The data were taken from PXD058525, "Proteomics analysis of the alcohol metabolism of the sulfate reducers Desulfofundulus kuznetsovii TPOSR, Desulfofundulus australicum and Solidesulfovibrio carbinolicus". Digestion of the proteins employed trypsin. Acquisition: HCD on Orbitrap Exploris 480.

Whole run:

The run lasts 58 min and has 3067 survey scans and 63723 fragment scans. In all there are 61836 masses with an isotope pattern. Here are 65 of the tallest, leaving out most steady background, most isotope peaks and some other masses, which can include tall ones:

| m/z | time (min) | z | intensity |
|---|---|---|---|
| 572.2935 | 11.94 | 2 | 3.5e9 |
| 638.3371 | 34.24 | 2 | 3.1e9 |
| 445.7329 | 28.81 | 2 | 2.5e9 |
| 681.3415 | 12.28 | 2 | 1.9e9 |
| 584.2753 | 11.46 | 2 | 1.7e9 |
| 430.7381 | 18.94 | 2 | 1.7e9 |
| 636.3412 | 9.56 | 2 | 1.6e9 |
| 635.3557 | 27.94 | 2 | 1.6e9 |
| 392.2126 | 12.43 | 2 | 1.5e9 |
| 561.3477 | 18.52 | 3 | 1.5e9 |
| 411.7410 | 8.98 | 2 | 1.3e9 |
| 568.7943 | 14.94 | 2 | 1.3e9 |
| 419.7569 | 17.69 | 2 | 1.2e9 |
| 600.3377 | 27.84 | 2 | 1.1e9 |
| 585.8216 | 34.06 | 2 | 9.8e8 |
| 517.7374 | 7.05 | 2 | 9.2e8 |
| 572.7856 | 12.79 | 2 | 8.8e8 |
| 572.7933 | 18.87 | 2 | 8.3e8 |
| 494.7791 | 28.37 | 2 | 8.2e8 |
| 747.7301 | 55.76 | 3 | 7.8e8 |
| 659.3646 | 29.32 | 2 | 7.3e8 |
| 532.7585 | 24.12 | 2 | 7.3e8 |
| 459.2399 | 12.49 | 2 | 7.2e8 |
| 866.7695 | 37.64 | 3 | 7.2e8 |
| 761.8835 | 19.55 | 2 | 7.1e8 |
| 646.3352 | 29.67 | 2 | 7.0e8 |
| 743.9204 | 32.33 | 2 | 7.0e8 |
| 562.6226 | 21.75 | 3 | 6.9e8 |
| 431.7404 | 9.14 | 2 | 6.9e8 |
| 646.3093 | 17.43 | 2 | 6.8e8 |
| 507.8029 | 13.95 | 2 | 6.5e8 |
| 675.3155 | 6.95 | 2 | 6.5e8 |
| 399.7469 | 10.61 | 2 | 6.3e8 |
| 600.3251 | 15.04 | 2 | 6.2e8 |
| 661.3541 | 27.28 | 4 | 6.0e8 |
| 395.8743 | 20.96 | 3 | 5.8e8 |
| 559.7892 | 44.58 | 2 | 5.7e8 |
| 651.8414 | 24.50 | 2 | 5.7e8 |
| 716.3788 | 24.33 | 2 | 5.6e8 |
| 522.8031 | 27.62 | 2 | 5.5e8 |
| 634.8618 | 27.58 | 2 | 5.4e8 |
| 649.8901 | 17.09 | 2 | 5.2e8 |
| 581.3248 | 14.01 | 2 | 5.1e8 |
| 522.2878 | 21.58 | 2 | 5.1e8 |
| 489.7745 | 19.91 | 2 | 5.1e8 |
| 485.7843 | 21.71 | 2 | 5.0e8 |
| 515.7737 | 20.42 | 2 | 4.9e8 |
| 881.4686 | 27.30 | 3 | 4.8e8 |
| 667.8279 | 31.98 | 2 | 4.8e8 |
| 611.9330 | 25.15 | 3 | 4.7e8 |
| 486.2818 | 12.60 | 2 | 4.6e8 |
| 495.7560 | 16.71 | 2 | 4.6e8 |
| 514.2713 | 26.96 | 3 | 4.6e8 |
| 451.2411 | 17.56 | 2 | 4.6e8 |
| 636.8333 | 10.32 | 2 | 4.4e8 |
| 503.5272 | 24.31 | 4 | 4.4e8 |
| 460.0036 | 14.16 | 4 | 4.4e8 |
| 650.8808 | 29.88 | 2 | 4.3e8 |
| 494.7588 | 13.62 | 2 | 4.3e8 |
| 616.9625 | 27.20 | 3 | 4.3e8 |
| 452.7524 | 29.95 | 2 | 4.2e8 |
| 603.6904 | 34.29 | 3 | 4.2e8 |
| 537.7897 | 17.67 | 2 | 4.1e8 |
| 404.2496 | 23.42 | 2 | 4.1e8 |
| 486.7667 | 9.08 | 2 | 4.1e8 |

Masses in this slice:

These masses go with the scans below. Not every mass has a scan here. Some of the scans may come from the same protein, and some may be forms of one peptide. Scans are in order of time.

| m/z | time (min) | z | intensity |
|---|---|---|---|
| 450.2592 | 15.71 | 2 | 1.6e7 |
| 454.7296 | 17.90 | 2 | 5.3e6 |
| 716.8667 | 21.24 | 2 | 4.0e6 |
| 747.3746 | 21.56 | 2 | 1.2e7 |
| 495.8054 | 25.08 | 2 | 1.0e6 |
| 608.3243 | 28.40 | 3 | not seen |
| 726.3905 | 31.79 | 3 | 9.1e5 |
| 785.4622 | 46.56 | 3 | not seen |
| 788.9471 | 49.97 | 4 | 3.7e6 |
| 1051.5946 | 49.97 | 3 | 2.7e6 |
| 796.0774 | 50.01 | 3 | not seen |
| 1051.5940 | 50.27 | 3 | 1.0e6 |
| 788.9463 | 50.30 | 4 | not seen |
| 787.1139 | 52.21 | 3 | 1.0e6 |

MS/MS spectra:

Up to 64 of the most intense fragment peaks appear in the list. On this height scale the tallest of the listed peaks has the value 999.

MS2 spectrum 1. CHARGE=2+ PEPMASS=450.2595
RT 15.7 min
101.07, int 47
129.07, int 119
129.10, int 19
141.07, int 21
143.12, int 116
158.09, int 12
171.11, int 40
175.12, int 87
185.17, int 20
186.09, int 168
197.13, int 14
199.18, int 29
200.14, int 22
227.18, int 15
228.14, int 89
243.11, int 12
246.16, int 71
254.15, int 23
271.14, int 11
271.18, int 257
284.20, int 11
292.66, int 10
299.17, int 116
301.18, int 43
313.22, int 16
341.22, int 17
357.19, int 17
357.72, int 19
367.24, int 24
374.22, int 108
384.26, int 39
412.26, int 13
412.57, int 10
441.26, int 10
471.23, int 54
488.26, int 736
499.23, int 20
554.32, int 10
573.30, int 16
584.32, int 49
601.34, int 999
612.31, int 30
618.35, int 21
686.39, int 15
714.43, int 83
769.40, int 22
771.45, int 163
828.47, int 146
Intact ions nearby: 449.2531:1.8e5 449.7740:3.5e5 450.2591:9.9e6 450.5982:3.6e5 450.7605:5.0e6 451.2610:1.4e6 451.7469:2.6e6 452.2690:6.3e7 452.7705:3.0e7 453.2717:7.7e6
First choice: AGGLLNQAR - 99%
From: Aconitate hydratase A (C3Y92_03145, A0A4P6HY93, Solidesulfovibrio carbinolicus)
Peak labels:
101.07, int 47 (a2)
129.07, int 119 (b2)
129.10, int 19 (?)
141.07, int 21 (?)
143.12, int 116 (internal-GL-CO)
158.09, int 12 (a3)
171.11, int 40 (internal-GL)
175.12, int 87 (y1)
185.17, int 20 (?)
186.09, int 168 (b3)
197.13, int 14 (?)
199.18, int 29 (internal-LL-CO)
200.14, int 22 (internal-LN-CO)
227.18, int 15 (internal-LL)
228.14, int 89 (internal-LN)
243.11, int 12 (internal-NQ)
246.16, int 71 (y2)
254.15, int 23 (?)
271.14, int 11 (?)
271.18, int 257 (a4)
284.20, int 11 (internal-GLL)
292.66, int 10 (y5-NH3++)
299.17, int 116 (b4)
301.18, int 43 (y5++)
313.22, int 16 (?)
341.22, int 17 (internal-LLN)
357.19, int 17 (y3-NH3)
357.72, int 19 (y6++)
367.24, int 24 (?)
374.22, int 108 (y3)
384.26, int 39 (a5)
412.26, int 13 (b5)
412.57, int 10 (?)
441.26, int 10 (precursor-H2O++)
471.23, int 54 (y4-NH3)
488.26, int 736 (y4)
499.23, int 20 (?)
554.32, int 10 (?)
573.30, int 16 (?)
584.32, int 49 (y5-NH3)
601.34, int 999 (y5)
612.31, int 30 (?)
618.35, int 21 (?)
686.39, int 15 (?)
714.43, int 83 (y6)
769.40, int 22 (?)
771.45, int 163 (y7)
828.47, int 146 (y8)

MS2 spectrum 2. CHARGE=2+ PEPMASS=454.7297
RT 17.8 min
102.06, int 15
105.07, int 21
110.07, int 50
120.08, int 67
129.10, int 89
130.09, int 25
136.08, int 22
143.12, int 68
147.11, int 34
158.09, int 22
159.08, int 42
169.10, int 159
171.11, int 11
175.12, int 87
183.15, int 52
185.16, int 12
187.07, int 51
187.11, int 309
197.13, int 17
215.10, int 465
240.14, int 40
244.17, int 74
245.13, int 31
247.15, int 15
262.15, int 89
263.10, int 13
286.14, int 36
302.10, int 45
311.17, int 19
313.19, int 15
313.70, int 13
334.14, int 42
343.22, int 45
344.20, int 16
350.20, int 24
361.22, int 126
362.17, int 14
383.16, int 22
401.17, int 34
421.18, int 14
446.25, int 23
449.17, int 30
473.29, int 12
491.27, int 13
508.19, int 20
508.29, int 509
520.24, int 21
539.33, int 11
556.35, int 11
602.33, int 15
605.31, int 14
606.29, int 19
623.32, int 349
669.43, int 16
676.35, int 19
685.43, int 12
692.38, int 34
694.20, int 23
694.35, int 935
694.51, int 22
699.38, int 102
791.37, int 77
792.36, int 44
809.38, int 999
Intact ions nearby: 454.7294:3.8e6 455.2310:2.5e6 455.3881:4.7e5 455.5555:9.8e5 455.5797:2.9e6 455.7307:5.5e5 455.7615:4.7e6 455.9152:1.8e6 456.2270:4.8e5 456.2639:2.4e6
First choice: VDADFVSR - 99%
From: Aconitate hydratase A (C3Y92_03145, A0A4P6HY93, Solidesulfovibrio carbinolicus)
Peak labels:
102.06, int 15 (?)
105.07, int 21 (?)
110.07, int 50 (?)
120.08, int 67 (imm. F)
129.10, int 89 (?)
130.09, int 25 (?)
136.08, int 22 (?)
143.12, int 68 (?)
147.11, int 34 (?)
158.09, int 22 (y1-NH3)
159.08, int 42 (?)
169.10, int 159 (?)
171.11, int 11 (?)
175.12, int 87 (y1)
183.15, int 52 (?)
185.16, int 12 (?)
187.07, int 51 (?)
187.11, int 309 (a2)
197.13, int 17 (?)
215.10, int 465 (b2)
240.14, int 40 (?)
244.17, int 74 (?)
245.13, int 31 (y2-NH3)
247.15, int 15 (internal-FV)
262.15, int 89 (y2)
263.10, int 13 (internal-DF)
286.14, int 36 (b3)
302.10, int 45 (internal-DAD)
311.17, int 19 (?)
313.19, int 15 (?)
313.70, int 13 (?)
334.14, int 42 (internal-ADF)
343.22, int 45 (?)
344.20, int 16 (y3-NH3)
350.20, int 24 (?)
361.22, int 126 (y3)
362.17, int 14 (internal-DFV)
383.16, int 22 (b4-H2O)
401.17, int 34 (b4)
421.18, int 14 (?)
446.25, int 23 (?)
449.17, int 30 (internal-DADF)
473.29, int 12 (?)
491.27, int 13 (y4-NH3)
508.19, int 20 (?)
508.29, int 509 (y4)
520.24, int 21 (?)
539.33, int 11 (?)
556.35, int 11 (?)
602.33, int 15 (?)
605.31, int 14 (y5-H2O)
606.29, int 19 (y5-NH3)
623.32, int 349 (y5)
669.43, int 16 (?)
676.35, int 19 (y6-H2O)
685.43, int 12 (?)
692.38, int 34 (?)
694.20, int 23 (?)
694.35, int 935 (y6)
694.51, int 22 (?)
699.38, int 102 (?)
791.37, int 77 (y7-H2O)
792.36, int 44 (y7-NH3)
809.38, int 999 (y7)

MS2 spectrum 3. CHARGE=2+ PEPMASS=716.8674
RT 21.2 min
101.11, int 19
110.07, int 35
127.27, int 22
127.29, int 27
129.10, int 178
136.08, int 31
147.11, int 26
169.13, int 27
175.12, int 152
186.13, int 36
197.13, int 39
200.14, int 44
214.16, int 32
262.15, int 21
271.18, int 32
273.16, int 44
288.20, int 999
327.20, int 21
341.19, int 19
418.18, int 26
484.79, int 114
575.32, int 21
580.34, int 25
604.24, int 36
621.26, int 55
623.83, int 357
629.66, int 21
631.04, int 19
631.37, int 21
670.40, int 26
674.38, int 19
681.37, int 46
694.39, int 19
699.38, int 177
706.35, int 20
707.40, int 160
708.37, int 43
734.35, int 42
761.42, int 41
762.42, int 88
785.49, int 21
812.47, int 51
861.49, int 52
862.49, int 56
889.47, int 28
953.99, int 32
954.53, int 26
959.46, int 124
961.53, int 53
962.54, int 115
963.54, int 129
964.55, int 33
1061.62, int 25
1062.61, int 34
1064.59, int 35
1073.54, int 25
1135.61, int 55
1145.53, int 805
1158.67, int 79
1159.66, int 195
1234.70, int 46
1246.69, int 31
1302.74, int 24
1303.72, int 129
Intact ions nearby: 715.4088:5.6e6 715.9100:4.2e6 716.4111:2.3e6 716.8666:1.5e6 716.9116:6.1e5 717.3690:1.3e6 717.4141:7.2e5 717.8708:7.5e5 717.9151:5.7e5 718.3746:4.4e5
First choice: ADYDRIPAGADIR - 99%
From: Aconitate hydratase A (C3Y92_03145, A0A4P6HY93, Solidesulfovibrio carbinolicus)
Peak labels:
101.11, int 19 (?)
110.07, int 35 (?)
127.27, int 22 (?)
127.29, int 27 (?)
129.10, int 178 (?)
136.08, int 31 (imm. Y)
147.11, int 26 (?)
169.13, int 27 (?)
175.12, int 152 (y1)
186.13, int 36 (?)
197.13, int 39 (?)
200.14, int 44 (?)
214.16, int 32 (?)
262.15, int 21 (?)
271.18, int 32 (y2-NH3)
273.16, int 44 (?)
288.20, int 999 (y2)
327.20, int 21 (?)
341.19, int 19 (y7-H2O++)
418.18, int 26 (?)
484.79, int 114 (y9++)
575.32, int 21 (?)
580.34, int 25 (?)
604.24, int 36 (b5-NH3)
621.26, int 55 (?)
623.83, int 357 (y11++)
629.66, int 21 (?)
631.04, int 19 (?)
631.37, int 21 (?)
670.40, int 26 (?)
674.38, int 19 (?)
681.37, int 46 (y7-H2O)
694.39, int 19 (?)
699.38, int 177 (y7)
706.35, int 20 (a6)
707.40, int 160 (?)
708.37, int 43 (?)
734.35, int 42 (b6)
761.42, int 41 (?)
762.42, int 88 (?)
785.49, int 21 (?)
812.47, int 51 (y8)
861.49, int 52 (?)
862.49, int 56 (?)
889.47, int 28 (?)
953.99, int 32 (?)
954.53, int 26 (?)
959.46, int 124 (b9)
961.53, int 53 (?)
962.54, int 115 (?)
963.54, int 129 (?)
964.55, int 33 (?)
1061.62, int 25 (?)
1062.61, int 34 (?)
1064.59, int 35 (?)
1073.54, int 25 (?)
1135.61, int 55 (?)
1145.53, int 805 (b11)
1158.67, int 79 (?)
1159.66, int 195 (?)
1234.70, int 46 (?)
1246.69, int 31 (?)
1302.74, int 24 (?)
1303.72, int 129 (?)
Further peaks fit a co-eluting peptide: KGSPVTVSVTLGER, charge 2, m/z 715.41; its peaks: b2 186.13, b3 273.16, y5 575.32, y7 761.42, y9 961.53

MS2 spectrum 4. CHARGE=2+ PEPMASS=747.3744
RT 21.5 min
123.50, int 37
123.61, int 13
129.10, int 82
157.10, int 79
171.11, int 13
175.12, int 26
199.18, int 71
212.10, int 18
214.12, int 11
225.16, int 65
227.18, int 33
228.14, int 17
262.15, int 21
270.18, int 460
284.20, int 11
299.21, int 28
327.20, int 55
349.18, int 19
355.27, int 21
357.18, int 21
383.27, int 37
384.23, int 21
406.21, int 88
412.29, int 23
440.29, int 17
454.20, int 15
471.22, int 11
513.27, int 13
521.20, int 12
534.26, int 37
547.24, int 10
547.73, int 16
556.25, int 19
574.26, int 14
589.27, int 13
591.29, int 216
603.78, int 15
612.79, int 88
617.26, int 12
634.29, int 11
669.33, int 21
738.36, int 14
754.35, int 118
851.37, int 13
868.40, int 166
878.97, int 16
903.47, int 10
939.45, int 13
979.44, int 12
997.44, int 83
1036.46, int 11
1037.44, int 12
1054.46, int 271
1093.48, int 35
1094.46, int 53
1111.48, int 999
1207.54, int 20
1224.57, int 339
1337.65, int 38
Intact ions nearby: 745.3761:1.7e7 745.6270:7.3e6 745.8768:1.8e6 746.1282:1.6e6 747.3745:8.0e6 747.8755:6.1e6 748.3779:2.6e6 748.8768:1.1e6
First choice: GVILGGENYGQGSSR - 99%
From: Aconitate hydratase A (C3Y92_03145, A0A4P6HY93, Solidesulfovibrio carbinolicus)
Peak labels:
123.50, int 37 (?)
123.61, int 13 (?)
129.10, int 82 (a2)
157.10, int 79 (b2)
171.11, int 13 (internal-LG)
175.12, int 26 (y1)
199.18, int 71 (internal-IL-CO)
212.10, int 18 (?)
214.12, int 11 (?)
225.16, int 65 (?)
227.18, int 33 (internal-IL)
228.14, int 17 (internal-LGG)
262.15, int 21 (y2)
270.18, int 460 (b3)
284.20, int 11 (internal-ILG)
299.21, int 28 (?)
327.20, int 55 (?)
349.18, int 19 (y3)
355.27, int 21 (a4)
357.18, int 21 (internal-LGGE)
383.27, int 37 (b4)
384.23, int 21 (?)
406.21, int 88 (y4)
412.29, int 23 (a5)
440.29, int 17 (b5)
454.20, int 15 (?)
471.22, int 11 (?)
513.27, int 13 (?)
521.20, int 12 (?)
534.26, int 37 (y5)
547.24, int 10 (y11-H2O++)
547.73, int 16 (y11-NH3++)
556.25, int 19 (y11++)
574.26, int 14 (y6-NH3)
589.27, int 13 (?)
591.29, int 216 (y6)
603.78, int 15 (y12-H2O++)
612.79, int 88 (y12++)
617.26, int 12 (?)
634.29, int 11 (?)
669.33, int 21 (y13++)
738.36, int 14 (?)
754.35, int 118 (y7)
851.37, int 13 (y8-NH3)
868.40, int 166 (y8)
878.97, int 16 (?)
903.47, int 10 (?)
939.45, int 13 (?)
979.44, int 12 (?)
997.44, int 83 (y9)
1036.46, int 11 (?)
1037.44, int 12 (y10-NH3)
1054.46, int 271 (y10)
1093.48, int 35 (y11-H2O)
1094.46, int 53 (y11-NH3)
1111.48, int 999 (y11)
1207.54, int 20 (y12-NH3)
1224.57, int 339 (y12)
1337.65, int 38 (y13)

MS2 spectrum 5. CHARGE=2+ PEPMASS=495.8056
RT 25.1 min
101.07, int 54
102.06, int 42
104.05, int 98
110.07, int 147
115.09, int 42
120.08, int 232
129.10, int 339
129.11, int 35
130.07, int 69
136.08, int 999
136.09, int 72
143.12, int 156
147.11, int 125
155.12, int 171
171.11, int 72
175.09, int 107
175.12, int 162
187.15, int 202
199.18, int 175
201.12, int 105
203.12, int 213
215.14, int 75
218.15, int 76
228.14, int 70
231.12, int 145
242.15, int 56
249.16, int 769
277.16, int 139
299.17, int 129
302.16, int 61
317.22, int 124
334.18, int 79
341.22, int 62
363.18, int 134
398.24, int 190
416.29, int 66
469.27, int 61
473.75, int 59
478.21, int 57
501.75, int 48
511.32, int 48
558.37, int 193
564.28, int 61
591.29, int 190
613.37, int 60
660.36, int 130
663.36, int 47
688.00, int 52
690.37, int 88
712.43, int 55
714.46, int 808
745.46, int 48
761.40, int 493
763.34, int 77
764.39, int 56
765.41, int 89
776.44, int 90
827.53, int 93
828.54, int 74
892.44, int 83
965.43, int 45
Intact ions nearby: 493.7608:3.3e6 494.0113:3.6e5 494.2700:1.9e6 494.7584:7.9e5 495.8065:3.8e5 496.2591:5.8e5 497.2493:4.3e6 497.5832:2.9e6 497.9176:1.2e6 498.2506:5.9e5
First choice: YLGVAAVVAK - 99%
From: Aconitate hydratase A (C3Y92_03145, A0A4P6HY93, Solidesulfovibrio carbinolicus)
Peak labels:
101.07, int 54 (?)
102.06, int 42 (?)
104.05, int 98 (?)
110.07, int 147 (?)
115.09, int 42 (?)
120.08, int 232 (?)
129.10, int 339 (y1-H2O)
129.11, int 35 (?)
130.07, int 69 (?)
136.08, int 999 (imm. Y)
136.09, int 72 (?)
143.12, int 156 (internal-LG-CO)
147.11, int 125 (y1)
155.12, int 171 (?)
171.11, int 72 (internal-LG)
175.09, int 107 (?)
175.12, int 162 (?)
187.15, int 202 (?)
199.18, int 175 (?)
201.12, int 105 (y2-NH3)
203.12, int 213 (?)
215.14, int 75 (?)
218.15, int 76 (y2)
228.14, int 70 (internal-GVA)
231.12, int 145 (?)
242.15, int 56 (internal-VAA)
249.16, int 769 (a2)
277.16, int 139 (b2)
299.17, int 129 (internal-GVAA)
302.16, int 61 (?)
317.22, int 124 (y3)
334.18, int 79 (b3)
341.22, int 62 (internal-LGVA)
363.18, int 134 (?)
398.24, int 190 (?)
416.29, int 66 (y4)
469.27, int 61 (?)
473.75, int 59 (?)
478.21, int 57 (?)
501.75, int 48 (?)
511.32, int 48 (?)
558.37, int 193 (y6)
564.28, int 61 (?)
591.29, int 190 (?)
613.37, int 60 (?)
660.36, int 130 (?)
663.36, int 47 (?)
688.00, int 52 (?)
690.37, int 88 (?)
712.43, int 55 (?)
714.46, int 808 (y8)
745.46, int 48 (?)
761.40, int 493 (?)
763.34, int 77 (?)
764.39, int 56 (?)
765.41, int 89 (?)
776.44, int 90 (?)
827.53, int 93 (?)
828.54, int 74 (?)
892.44, int 83 (?)
965.43, int 45 (?)

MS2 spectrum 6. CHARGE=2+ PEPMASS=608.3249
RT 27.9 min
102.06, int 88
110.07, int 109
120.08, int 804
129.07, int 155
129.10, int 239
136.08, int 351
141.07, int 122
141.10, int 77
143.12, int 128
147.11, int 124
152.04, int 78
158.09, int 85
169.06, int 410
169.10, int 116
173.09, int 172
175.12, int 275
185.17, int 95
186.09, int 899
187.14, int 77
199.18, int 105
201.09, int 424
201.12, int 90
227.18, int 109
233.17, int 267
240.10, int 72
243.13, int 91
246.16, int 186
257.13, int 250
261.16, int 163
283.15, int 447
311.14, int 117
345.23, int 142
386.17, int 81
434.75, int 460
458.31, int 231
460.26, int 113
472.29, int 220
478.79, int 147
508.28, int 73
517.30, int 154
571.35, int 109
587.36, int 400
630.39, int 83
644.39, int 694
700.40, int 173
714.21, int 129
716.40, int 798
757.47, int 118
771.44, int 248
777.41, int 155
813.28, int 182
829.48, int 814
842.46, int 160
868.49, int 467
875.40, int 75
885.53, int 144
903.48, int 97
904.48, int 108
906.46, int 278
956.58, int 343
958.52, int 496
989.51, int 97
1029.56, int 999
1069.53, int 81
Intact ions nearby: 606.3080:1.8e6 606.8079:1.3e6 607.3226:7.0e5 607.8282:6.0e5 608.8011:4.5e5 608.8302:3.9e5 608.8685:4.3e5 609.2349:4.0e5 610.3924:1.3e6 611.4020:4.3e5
First choice: AEFPAEVPSIR - 98%
From: Aconitate hydratase A (C3Y92_03145, A0A4P6HY93, Solidesulfovibrio carbinolicus)
Peak labels:
102.06, int 88 (imm. E)
110.07, int 109 (?)
120.08, int 804 (imm. F)
129.07, int 155 (?)
129.10, int 239 (?)
136.08, int 351 (?)
141.07, int 122 (?)
141.10, int 77 (?)
143.12, int 128 (?)
147.11, int 124 (?)
152.04, int 78 (?)
158.09, int 85 (y1-NH3)
169.06, int 410 (?)
169.10, int 116 (?)
173.09, int 172 (a2)
175.12, int 275 (y1)
185.17, int 95 (?)
186.09, int 899 (?)
187.14, int 77 (?)
199.18, int 105 (?)
201.09, int 424 (b2)
201.12, int 90 (?)
227.18, int 109 (?)
233.17, int 267 (?)
240.10, int 72 (?)
243.13, int 91 (?)
246.16, int 186 (?)
257.13, int 250 (?)
261.16, int 163 (?)
283.15, int 447 (?)
311.14, int 117 (?)
345.23, int 142 (?)
386.17, int 81 (?)
434.75, int 460 (y8++)
458.31, int 231 (?)
460.26, int 113 (?)
472.29, int 220 (y4)
478.79, int 147 (?)
508.28, int 73 (y9++)
517.30, int 154 (?)
571.35, int 109 (y5)
587.36, int 400 (?)
630.39, int 83 (?)
644.39, int 694 (?)
700.40, int 173 (y6)
714.21, int 129 (?)
716.40, int 798 (?)
757.47, int 118 (?)
771.44, int 248 (y7)
777.41, int 155 (?)
813.28, int 182 (?)
829.48, int 814 (?)
842.46, int 160 (?)
868.49, int 467 (y8)
875.40, int 75 (?)
885.53, int 144 (?)
903.48, int 97 (?)
904.48, int 108 (?)
906.46, int 278 (?)
956.58, int 343 (?)
958.52, int 496 (?)
989.51, int 97 (?)
1029.56, int 999 (?)
1069.53, int 81 (?)
Further peaks fit a co-eluting peptide: GQAELEELVAR, charge 2, m/z 607.82; its peaks: b2 186.09, y2 246.16, b3 257.13, y3 345.23, b4 386.17, y4 458.31, y5 587.36, y6 716.40, y7 829.48, y8 958.52, y9 1029.56

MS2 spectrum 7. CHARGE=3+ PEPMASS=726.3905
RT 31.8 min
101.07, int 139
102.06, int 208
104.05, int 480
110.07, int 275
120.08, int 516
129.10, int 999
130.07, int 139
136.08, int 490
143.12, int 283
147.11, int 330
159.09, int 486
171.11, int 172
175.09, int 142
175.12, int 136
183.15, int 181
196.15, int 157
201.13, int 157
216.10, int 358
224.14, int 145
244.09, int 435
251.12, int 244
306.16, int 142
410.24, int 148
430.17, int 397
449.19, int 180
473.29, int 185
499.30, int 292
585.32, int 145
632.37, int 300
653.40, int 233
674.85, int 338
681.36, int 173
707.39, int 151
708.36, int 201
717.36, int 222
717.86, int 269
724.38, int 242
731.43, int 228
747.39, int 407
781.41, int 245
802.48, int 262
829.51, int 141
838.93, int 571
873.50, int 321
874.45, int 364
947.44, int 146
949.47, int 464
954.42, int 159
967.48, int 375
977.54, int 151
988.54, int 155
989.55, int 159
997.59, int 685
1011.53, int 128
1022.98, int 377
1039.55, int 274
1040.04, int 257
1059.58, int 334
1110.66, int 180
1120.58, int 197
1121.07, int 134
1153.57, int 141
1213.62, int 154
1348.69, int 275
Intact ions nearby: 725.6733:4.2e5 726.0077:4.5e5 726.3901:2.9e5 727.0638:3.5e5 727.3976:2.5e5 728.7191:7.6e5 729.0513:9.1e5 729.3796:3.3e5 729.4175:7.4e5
First choice: VGDDITTDHILPAGAQITALR - 70%
From: Aconitate hydratase A (C3Y92_03145, A0A4P6HY93, Solidesulfovibrio carbinolicus), if the peptide is right
Peak labels:
101.07, int 139 (imm. Q)
102.06, int 208 (?)
104.05, int 480 (?)
110.07, int 275 (imm. H)
120.08, int 516 (?)
129.10, int 999 (a2)
130.07, int 139 (?)
136.08, int 490 (?)
143.12, int 283 (?)
147.11, int 330 (?)
159.09, int 486 (?)
171.11, int 172 (?)
175.09, int 142 (?)
175.12, int 136 (y1)
183.15, int 181 (?)
196.15, int 157 (?)
201.13, int 157 (?)
216.10, int 358 (?)
224.14, int 145 (?)
244.09, int 435 (?)
251.12, int 244 (?)
306.16, int 142 (?)
410.24, int 148 (?)
430.17, int 397 (?)
449.19, int 180 (?)
473.29, int 185 (?)
499.30, int 292 (y10++)
585.32, int 145 (?)
632.37, int 300 (?)
653.40, int 233 (?)
674.85, int 338 (b13++)
681.36, int 173 (?)
707.39, int 151 (?)
708.36, int 201 (?)
717.36, int 222 (?)
717.86, int 269 (?)
724.38, int 242 (?)
731.43, int 228 (?)
747.39, int 407 (?)
781.41, int 245 (?)
802.48, int 262 (?)
829.51, int 141 (y8)
838.93, int 571 (?)
873.50, int 321 (?)
874.45, int 364 (?)
947.44, int 146 (?)
949.47, int 464 (?)
954.42, int 159 (b9)
967.48, int 375 (?)
977.54, int 151 (?)
988.54, int 155 (?)
989.55, int 159 (?)
997.59, int 685 (y10)
1011.53, int 128 (?)
1022.98, int 377 (?)
1039.55, int 274 (y20++)
1040.04, int 257 (?)
1059.58, int 334 (?)
1110.66, int 180 (y11)
1120.58, int 197 (?)
1121.07, int 134 (?)
1153.57, int 141 (?)
1213.62, int 154 (?)
1348.69, int 275 (b13)

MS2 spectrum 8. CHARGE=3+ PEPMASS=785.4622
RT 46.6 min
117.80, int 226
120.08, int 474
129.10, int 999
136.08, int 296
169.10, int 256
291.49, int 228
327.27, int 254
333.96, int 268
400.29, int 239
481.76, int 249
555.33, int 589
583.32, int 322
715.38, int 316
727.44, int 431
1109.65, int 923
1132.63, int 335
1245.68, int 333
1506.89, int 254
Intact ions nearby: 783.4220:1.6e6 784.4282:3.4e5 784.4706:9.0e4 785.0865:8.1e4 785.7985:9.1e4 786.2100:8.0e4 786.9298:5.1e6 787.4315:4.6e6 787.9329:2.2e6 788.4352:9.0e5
First choice: GPNIAPLPPFGALPATIEAPVALK - 60%
From: Aconitate hydratase A (C3Y92_03145, A0A4P6HY93, Solidesulfovibrio carbinolicus), if the peptide is right
Peak labels:
117.80, int 226 (?)
120.08, int 474 (imm. F)
129.10, int 999 (y1-H2O)
136.08, int 296 (?)
169.10, int 256 (internal-AP)
291.49, int 228 (?)
327.27, int 254 (?)
333.96, int 268 (?)
400.29, int 239 (?)
481.76, int 249 (?)
555.33, int 589 (y11++)
583.32, int 322 (internal-PPFGAL)
715.38, int 316 (?)
727.44, int 431 (y7)
1109.65, int 923 (y11)
1132.63, int 335 (b12)
1245.68, int 333 (b13)
1506.89, int 254 (?)

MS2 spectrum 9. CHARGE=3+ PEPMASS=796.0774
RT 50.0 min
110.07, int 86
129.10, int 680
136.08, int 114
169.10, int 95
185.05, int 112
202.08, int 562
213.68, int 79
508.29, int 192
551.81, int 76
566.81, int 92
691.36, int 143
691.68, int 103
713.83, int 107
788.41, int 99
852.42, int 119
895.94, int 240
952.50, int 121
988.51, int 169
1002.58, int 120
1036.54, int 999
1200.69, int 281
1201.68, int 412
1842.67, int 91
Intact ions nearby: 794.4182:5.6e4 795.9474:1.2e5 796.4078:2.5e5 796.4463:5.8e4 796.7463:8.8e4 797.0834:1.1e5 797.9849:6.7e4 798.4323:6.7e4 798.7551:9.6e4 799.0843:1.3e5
First choice: SNIPAISEYIFSRVDADFVSR - 90%
From: Aconitate hydratase A (C3Y92_03145, A0A4P6HY93, Solidesulfovibrio carbinolicus)
Peak labels:
110.07, int 86 (?)
129.10, int 680 (?)
136.08, int 114 (imm. Y)
169.10, int 95 (internal-PA)
185.05, int 112 (b2-NH3)
202.08, int 562 (b2)
213.68, int 79 (?)
508.29, int 192 (y4)
551.81, int 76 (?)
566.81, int 92 (?)
691.36, int 143 (y18+++)
691.68, int 103 (?)
713.83, int 107 (?)
788.41, int 99 (?)
852.42, int 119 (y14++)
895.94, int 240 (y15++)
952.50, int 121 (y16++)
988.51, int 169 (?)
1002.58, int 120 (?)
1036.54, int 999 (y18++)
1200.69, int 281 (?)
1201.68, int 412 (?)
1842.67, int 91 (?)

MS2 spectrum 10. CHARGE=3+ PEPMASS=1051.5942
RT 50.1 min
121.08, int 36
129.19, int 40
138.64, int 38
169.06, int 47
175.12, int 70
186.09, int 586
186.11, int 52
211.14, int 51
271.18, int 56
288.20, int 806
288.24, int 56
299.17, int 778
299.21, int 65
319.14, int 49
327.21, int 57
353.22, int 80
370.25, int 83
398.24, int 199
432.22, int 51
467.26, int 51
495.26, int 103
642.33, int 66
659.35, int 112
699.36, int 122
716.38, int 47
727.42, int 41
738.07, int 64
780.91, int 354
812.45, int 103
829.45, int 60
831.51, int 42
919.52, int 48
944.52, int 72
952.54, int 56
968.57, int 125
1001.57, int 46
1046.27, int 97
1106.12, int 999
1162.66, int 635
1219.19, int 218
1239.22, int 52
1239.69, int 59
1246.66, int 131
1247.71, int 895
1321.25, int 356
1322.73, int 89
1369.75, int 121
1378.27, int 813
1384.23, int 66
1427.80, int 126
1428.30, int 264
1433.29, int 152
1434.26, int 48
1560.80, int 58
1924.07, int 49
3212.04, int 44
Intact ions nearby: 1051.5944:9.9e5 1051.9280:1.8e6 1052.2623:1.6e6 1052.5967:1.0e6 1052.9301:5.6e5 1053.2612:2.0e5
First choice: ANLVNFGILPLLLVDKADYDRIPAGADIR - 99%
From: Aconitate hydratase A (C3Y92_03145, A0A4P6HY93, Solidesulfovibrio carbinolicus)
Peak labels:
121.08, int 36 (?)
129.19, int 40 (?)
138.64, int 38 (?)
169.06, int 47 (b2-NH3)
175.12, int 70 (y1)
186.09, int 586 (b2)
186.11, int 52 (?)
211.14, int 51 (internal-LP)
271.18, int 56 (a3)
288.20, int 806 (y2)
288.24, int 56 (?)
299.17, int 778 (b3)
299.21, int 65 (?)
319.14, int 49 (internal-NFG)
327.21, int 57 (internal-NLV)
353.22, int 80 (?)
370.25, int 83 (?)
398.24, int 199 (b4)
432.22, int 51 (internal-NFGI)
467.26, int 51 (?)
495.26, int 103 (b5-NH3)
642.33, int 66 (b6-NH3)
659.35, int 112 (b6)
699.36, int 122 (?)
716.38, int 47 (b7)
727.42, int 41 (?)
738.07, int 64 (?)
780.91, int 354 (y14++)
812.45, int 103 (y8)
829.45, int 60 (b8)
831.51, int 42 (?)
919.52, int 48 (?)
944.52, int 72 (y17++)
952.54, int 56 (?)
968.57, int 125 (y9)
1001.57, int 46 (?)
1046.27, int 97 (?)
1106.12, int 999 (y20++)
1162.66, int 635 (y21++)
1219.19, int 218 (y22++)
1239.22, int 52 (?)
1239.69, int 59 (?)
1246.66, int 131 (y11)
1247.71, int 895 (y23++)
1321.25, int 356 (y24++)
1322.73, int 89 (?)
1369.75, int 121 (y25-NH3++)
1378.27, int 813 (y25++)
1384.23, int 66 (?)
1427.80, int 126 (y26++)
1428.30, int 264 (y26++ 13C)
1433.29, int 152 (b27++)
1434.26, int 48 (?)
1560.80, int 58 (y14)
1924.07, int 49 (?)
3212.04, int 44 (?)

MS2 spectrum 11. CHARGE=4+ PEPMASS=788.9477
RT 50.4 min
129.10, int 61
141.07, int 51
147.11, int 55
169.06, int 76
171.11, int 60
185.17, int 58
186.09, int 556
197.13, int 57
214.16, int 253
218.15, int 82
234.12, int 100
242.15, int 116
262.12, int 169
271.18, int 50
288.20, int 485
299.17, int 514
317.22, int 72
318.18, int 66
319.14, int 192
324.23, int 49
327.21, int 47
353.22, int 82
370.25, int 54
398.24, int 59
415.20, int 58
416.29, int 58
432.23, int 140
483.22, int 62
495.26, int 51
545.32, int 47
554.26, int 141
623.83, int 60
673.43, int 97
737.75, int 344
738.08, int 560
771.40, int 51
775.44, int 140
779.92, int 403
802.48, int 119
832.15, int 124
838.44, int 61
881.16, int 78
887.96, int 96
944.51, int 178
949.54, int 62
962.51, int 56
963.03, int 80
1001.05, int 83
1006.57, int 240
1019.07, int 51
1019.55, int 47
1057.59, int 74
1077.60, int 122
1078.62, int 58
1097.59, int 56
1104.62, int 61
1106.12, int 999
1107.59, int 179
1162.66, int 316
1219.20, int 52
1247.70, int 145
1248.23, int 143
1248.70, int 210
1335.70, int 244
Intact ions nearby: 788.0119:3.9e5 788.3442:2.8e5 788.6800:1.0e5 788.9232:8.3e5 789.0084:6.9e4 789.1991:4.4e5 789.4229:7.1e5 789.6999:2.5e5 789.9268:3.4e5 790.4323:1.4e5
The same neutral mass as scan 10, in a different charge state and at about the same time. The peaks in common include that scan's b3, b4, y2, y17++, y20++, y21++, y22++ and y23++.
First choice: ANLVNFGILPLLLVDKADYDRIPAGADIR - 99%
From: Aconitate hydratase A (C3Y92_03145, A0A4P6HY93, Solidesulfovibrio carbinolicus)
Peak labels:
129.10, int 61 (?)
141.07, int 51 (?)
147.11, int 55 (?)
169.06, int 76 (b2-NH3)
171.11, int 60 (internal-GI)
185.17, int 58 (?)
186.09, int 556 (b2)
197.13, int 57 (?)
214.16, int 253 (?)
218.15, int 82 (?)
234.12, int 100 (internal-NF-CO)
242.15, int 116 (?)
262.12, int 169 (internal-NF)
271.18, int 50 (a3)
288.20, int 485 (y2)
299.17, int 514 (b3)
317.22, int 72 (?)
318.18, int 66 (internal-FGI)
319.14, int 192 (internal-NFG)
324.23, int 49 (internal-ILP)
327.21, int 47 (internal-NLV)
353.22, int 82 (?)
370.25, int 54 (a4)
398.24, int 59 (b4)
415.20, int 58 (?)
416.29, int 58 (?)
432.23, int 140 (internal-NFGI)
483.22, int 62 (?)
495.26, int 51 (b5-NH3)
545.32, int 47 (?)
554.26, int 141 (?)
623.83, int 60 (y11++)
673.43, int 97 (?)
737.75, int 344 (y20+++)
738.08, int 560 (y20+++ 13C)
771.40, int 51 (?)
775.44, int 140 (y21+++)
779.92, int 403 (?)
802.48, int 119 (?)
832.15, int 124 (y23+++)
838.44, int 61 (y15++)
881.16, int 78 (y24+++)
887.96, int 96 (y16++)
944.51, int 178 (y17++)
949.54, int 62 (?)
962.51, int 56 (?)
963.03, int 80 (?)
1001.05, int 83 (y18++)
1006.57, int 240 (?)
1019.07, int 51 (?)
1019.55, int 47 (?)
1057.59, int 74 (y19++)
1077.60, int 122 (?)
1078.62, int 58 (?)
1097.59, int 56 (y20-NH3++)
1104.62, int 61 (?)
1106.12, int 999 (y20++)
1107.59, int 179 (?)
1162.66, int 316 (y21++)
1219.20, int 52 (y22++)
1247.70, int 145 (y23++)
1248.23, int 143 (?)
1248.70, int 210 (?)
1335.70, int 244 (?)
Further peaks fit a co-eluting peptide: QISGNAGFEGSIVVAK, charge 2, m/z 788.93; its peaks: y1 147.11, y2 218.15, b2 242.15, y3 317.22, y4 416.29, y7 673.43, y8 802.48, y9 949.54, y10 1006.57, y11 1077.60, y14 1335.70

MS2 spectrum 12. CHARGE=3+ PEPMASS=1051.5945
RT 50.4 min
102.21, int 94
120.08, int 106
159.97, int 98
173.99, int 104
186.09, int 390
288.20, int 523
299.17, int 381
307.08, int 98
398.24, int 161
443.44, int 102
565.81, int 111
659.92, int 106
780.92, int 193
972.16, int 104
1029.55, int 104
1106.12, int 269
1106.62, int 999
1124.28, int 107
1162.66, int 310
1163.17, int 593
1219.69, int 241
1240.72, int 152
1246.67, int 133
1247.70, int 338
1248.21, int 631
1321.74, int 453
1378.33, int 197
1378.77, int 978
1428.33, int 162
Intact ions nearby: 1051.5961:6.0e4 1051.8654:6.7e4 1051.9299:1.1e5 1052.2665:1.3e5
Same neutral mass as scan 11, in a different charge state and at about the same time. The peaks in common include scan 11's b2, b3, b4, y2, y20++, y21++ and y23++.
First choice: ANLVNFGILPLLLVDKADYDRIPAGADIR - 90%
From: Aconitate hydratase A (C3Y92_03145, A0A4P6HY93, Solidesulfovibrio carbinolicus)
Peak labels:
102.21, int 94 (?)
120.08, int 106 (imm. F)
159.97, int 98 (?)
173.99, int 104 (?)
186.09, int 390 (b2)
288.20, int 523 (y2)
299.17, int 381 (b3)
307.08, int 98 (?)
398.24, int 161 (b4)
443.44, int 102 (?)
565.81, int 111 (?)
659.92, int 106 (?)
780.92, int 193 (y14++)
972.16, int 104 (?)
1029.55, int 104 (?)
1106.12, int 269 (y20++)
1106.62, int 999 (?)
1124.28, int 107 (?)
1162.66, int 310 (y21++)
1163.17, int 593 (?)
1219.69, int 241 (?)
1240.72, int 152 (?)
1246.67, int 133 (y11)
1247.70, int 338 (y23++)
1248.21, int 631 (y23++ 13C)
1321.74, int 453 (?)
1378.33, int 197 (?)
1378.77, int 978 (?)
1428.33, int 162 (?)

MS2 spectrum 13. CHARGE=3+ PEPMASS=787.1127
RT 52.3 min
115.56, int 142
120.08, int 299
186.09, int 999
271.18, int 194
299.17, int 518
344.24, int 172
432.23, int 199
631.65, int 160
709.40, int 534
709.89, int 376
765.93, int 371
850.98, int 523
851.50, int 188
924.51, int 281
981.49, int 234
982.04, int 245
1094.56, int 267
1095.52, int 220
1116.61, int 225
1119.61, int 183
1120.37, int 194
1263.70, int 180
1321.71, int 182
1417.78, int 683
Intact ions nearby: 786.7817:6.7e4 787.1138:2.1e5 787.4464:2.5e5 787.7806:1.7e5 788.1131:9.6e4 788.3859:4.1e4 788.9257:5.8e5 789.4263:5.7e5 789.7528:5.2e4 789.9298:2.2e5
Against scan 10, the neutral mass is about 793.44 Da lighter. Recurring here: that scan's b2 and b3. Moved by the same mass, divided by the ion's charge: that scan's y20++ to 709.40 (y12++ here), y21++ to 765.93 (y13++ here), y23++ to 850.98 (y15++ here).
First choice: ANLVNFGILPLLLVDKADYDR - 90%
From: Aconitate hydratase A (C3Y92_03145, A0A4P6HY93, Solidesulfovibrio carbinolicus)
Peak labels:
115.56, int 142 (?)
120.08, int 299 (imm. F)
186.09, int 999 (b2)
271.18, int 194 (a3)
299.17, int 518 (b3)
344.24, int 172 (?)
432.23, int 199 (internal-NFGI)
631.65, int 160 (?)
709.40, int 534 (y12++)
709.89, int 376 (?)
765.93, int 371 (y13++)
850.98, int 523 (y15++)
851.50, int 188 (?)
924.51, int 281 (?)
981.49, int 234 (y8)
982.04, int 245 (?)
1094.56, int 267 (y9)
1095.52, int 220 (?)
1116.61, int 225 (?)
1119.61, int 183 (?)
1120.37, int 194 (?)
1263.70, int 180 (?)
1321.71, int 182 (?)
1417.78, int 683 (y12)

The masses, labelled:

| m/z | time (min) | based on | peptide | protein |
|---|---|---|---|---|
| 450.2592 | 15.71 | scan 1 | AGGLLNQAR | Aconitate hydratase A (A0A4P6HY93) |
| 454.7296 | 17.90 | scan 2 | VDADFVSR | Aconitate hydratase A (A0A4P6HY93) |
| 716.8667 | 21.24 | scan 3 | ADYDRIPAGADIR | Aconitate hydratase A (A0A4P6HY93) |
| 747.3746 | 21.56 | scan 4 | GVILGGENYGQGSSR | Aconitate hydratase A (A0A4P6HY93) |
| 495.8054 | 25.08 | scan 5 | YLGVAAVVAK | Aconitate hydratase A (A0A4P6HY93) |
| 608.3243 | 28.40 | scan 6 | AEFPAEVPSIR | Aconitate hydratase A (A0A4P6HY93) |
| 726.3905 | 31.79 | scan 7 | VGDDITTDHILPAGAQITALR (uncertain) | Aconitate hydratase A (A0A4P6HY93), if the peptide is right |
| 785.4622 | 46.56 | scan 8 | GPNIAPLPPFGALPATIEAPVALK (uncertain) | Aconitate hydratase A (A0A4P6HY93), if the peptide is right |
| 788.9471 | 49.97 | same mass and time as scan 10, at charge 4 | ANLVNFGILPLLLVDKADYDRIPAGADIR | Aconitate hydratase A (A0A4P6HY93) |
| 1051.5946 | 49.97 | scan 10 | ANLVNFGILPLLLVDKADYDRIPAGADIR | Aconitate hydratase A (A0A4P6HY93) |
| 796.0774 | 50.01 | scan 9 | SNIPAISEYIFSRVDADFVSR | Aconitate hydratase A (A0A4P6HY93) |
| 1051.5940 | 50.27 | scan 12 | ANLVNFGILPLLLVDKADYDRIPAGADIR | Aconitate hydratase A (A0A4P6HY93) |
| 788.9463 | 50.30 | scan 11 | ANLVNFGILPLLLVDKADYDRIPAGADIR | Aconitate hydratase A (A0A4P6HY93) |
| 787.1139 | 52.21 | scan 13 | ANLVNFGILPLLLVDKADYDR | Aconitate hydratase A (A0A4P6HY93) |

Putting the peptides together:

- Scans 1, 2, 3, 4, 5, 6, 9, 10, 11, 12 and 13: 9 peptides of Aconitate hydratase A (C3Y92_03145, A0A4P6HY93, Solidesulfovibrio carbinolicus). These scans cover residues 422-432, 495-515, 522-536, 545-554, 562-590 and 628-636 of its 640 residues. Scans 7 and 8 may belong here too.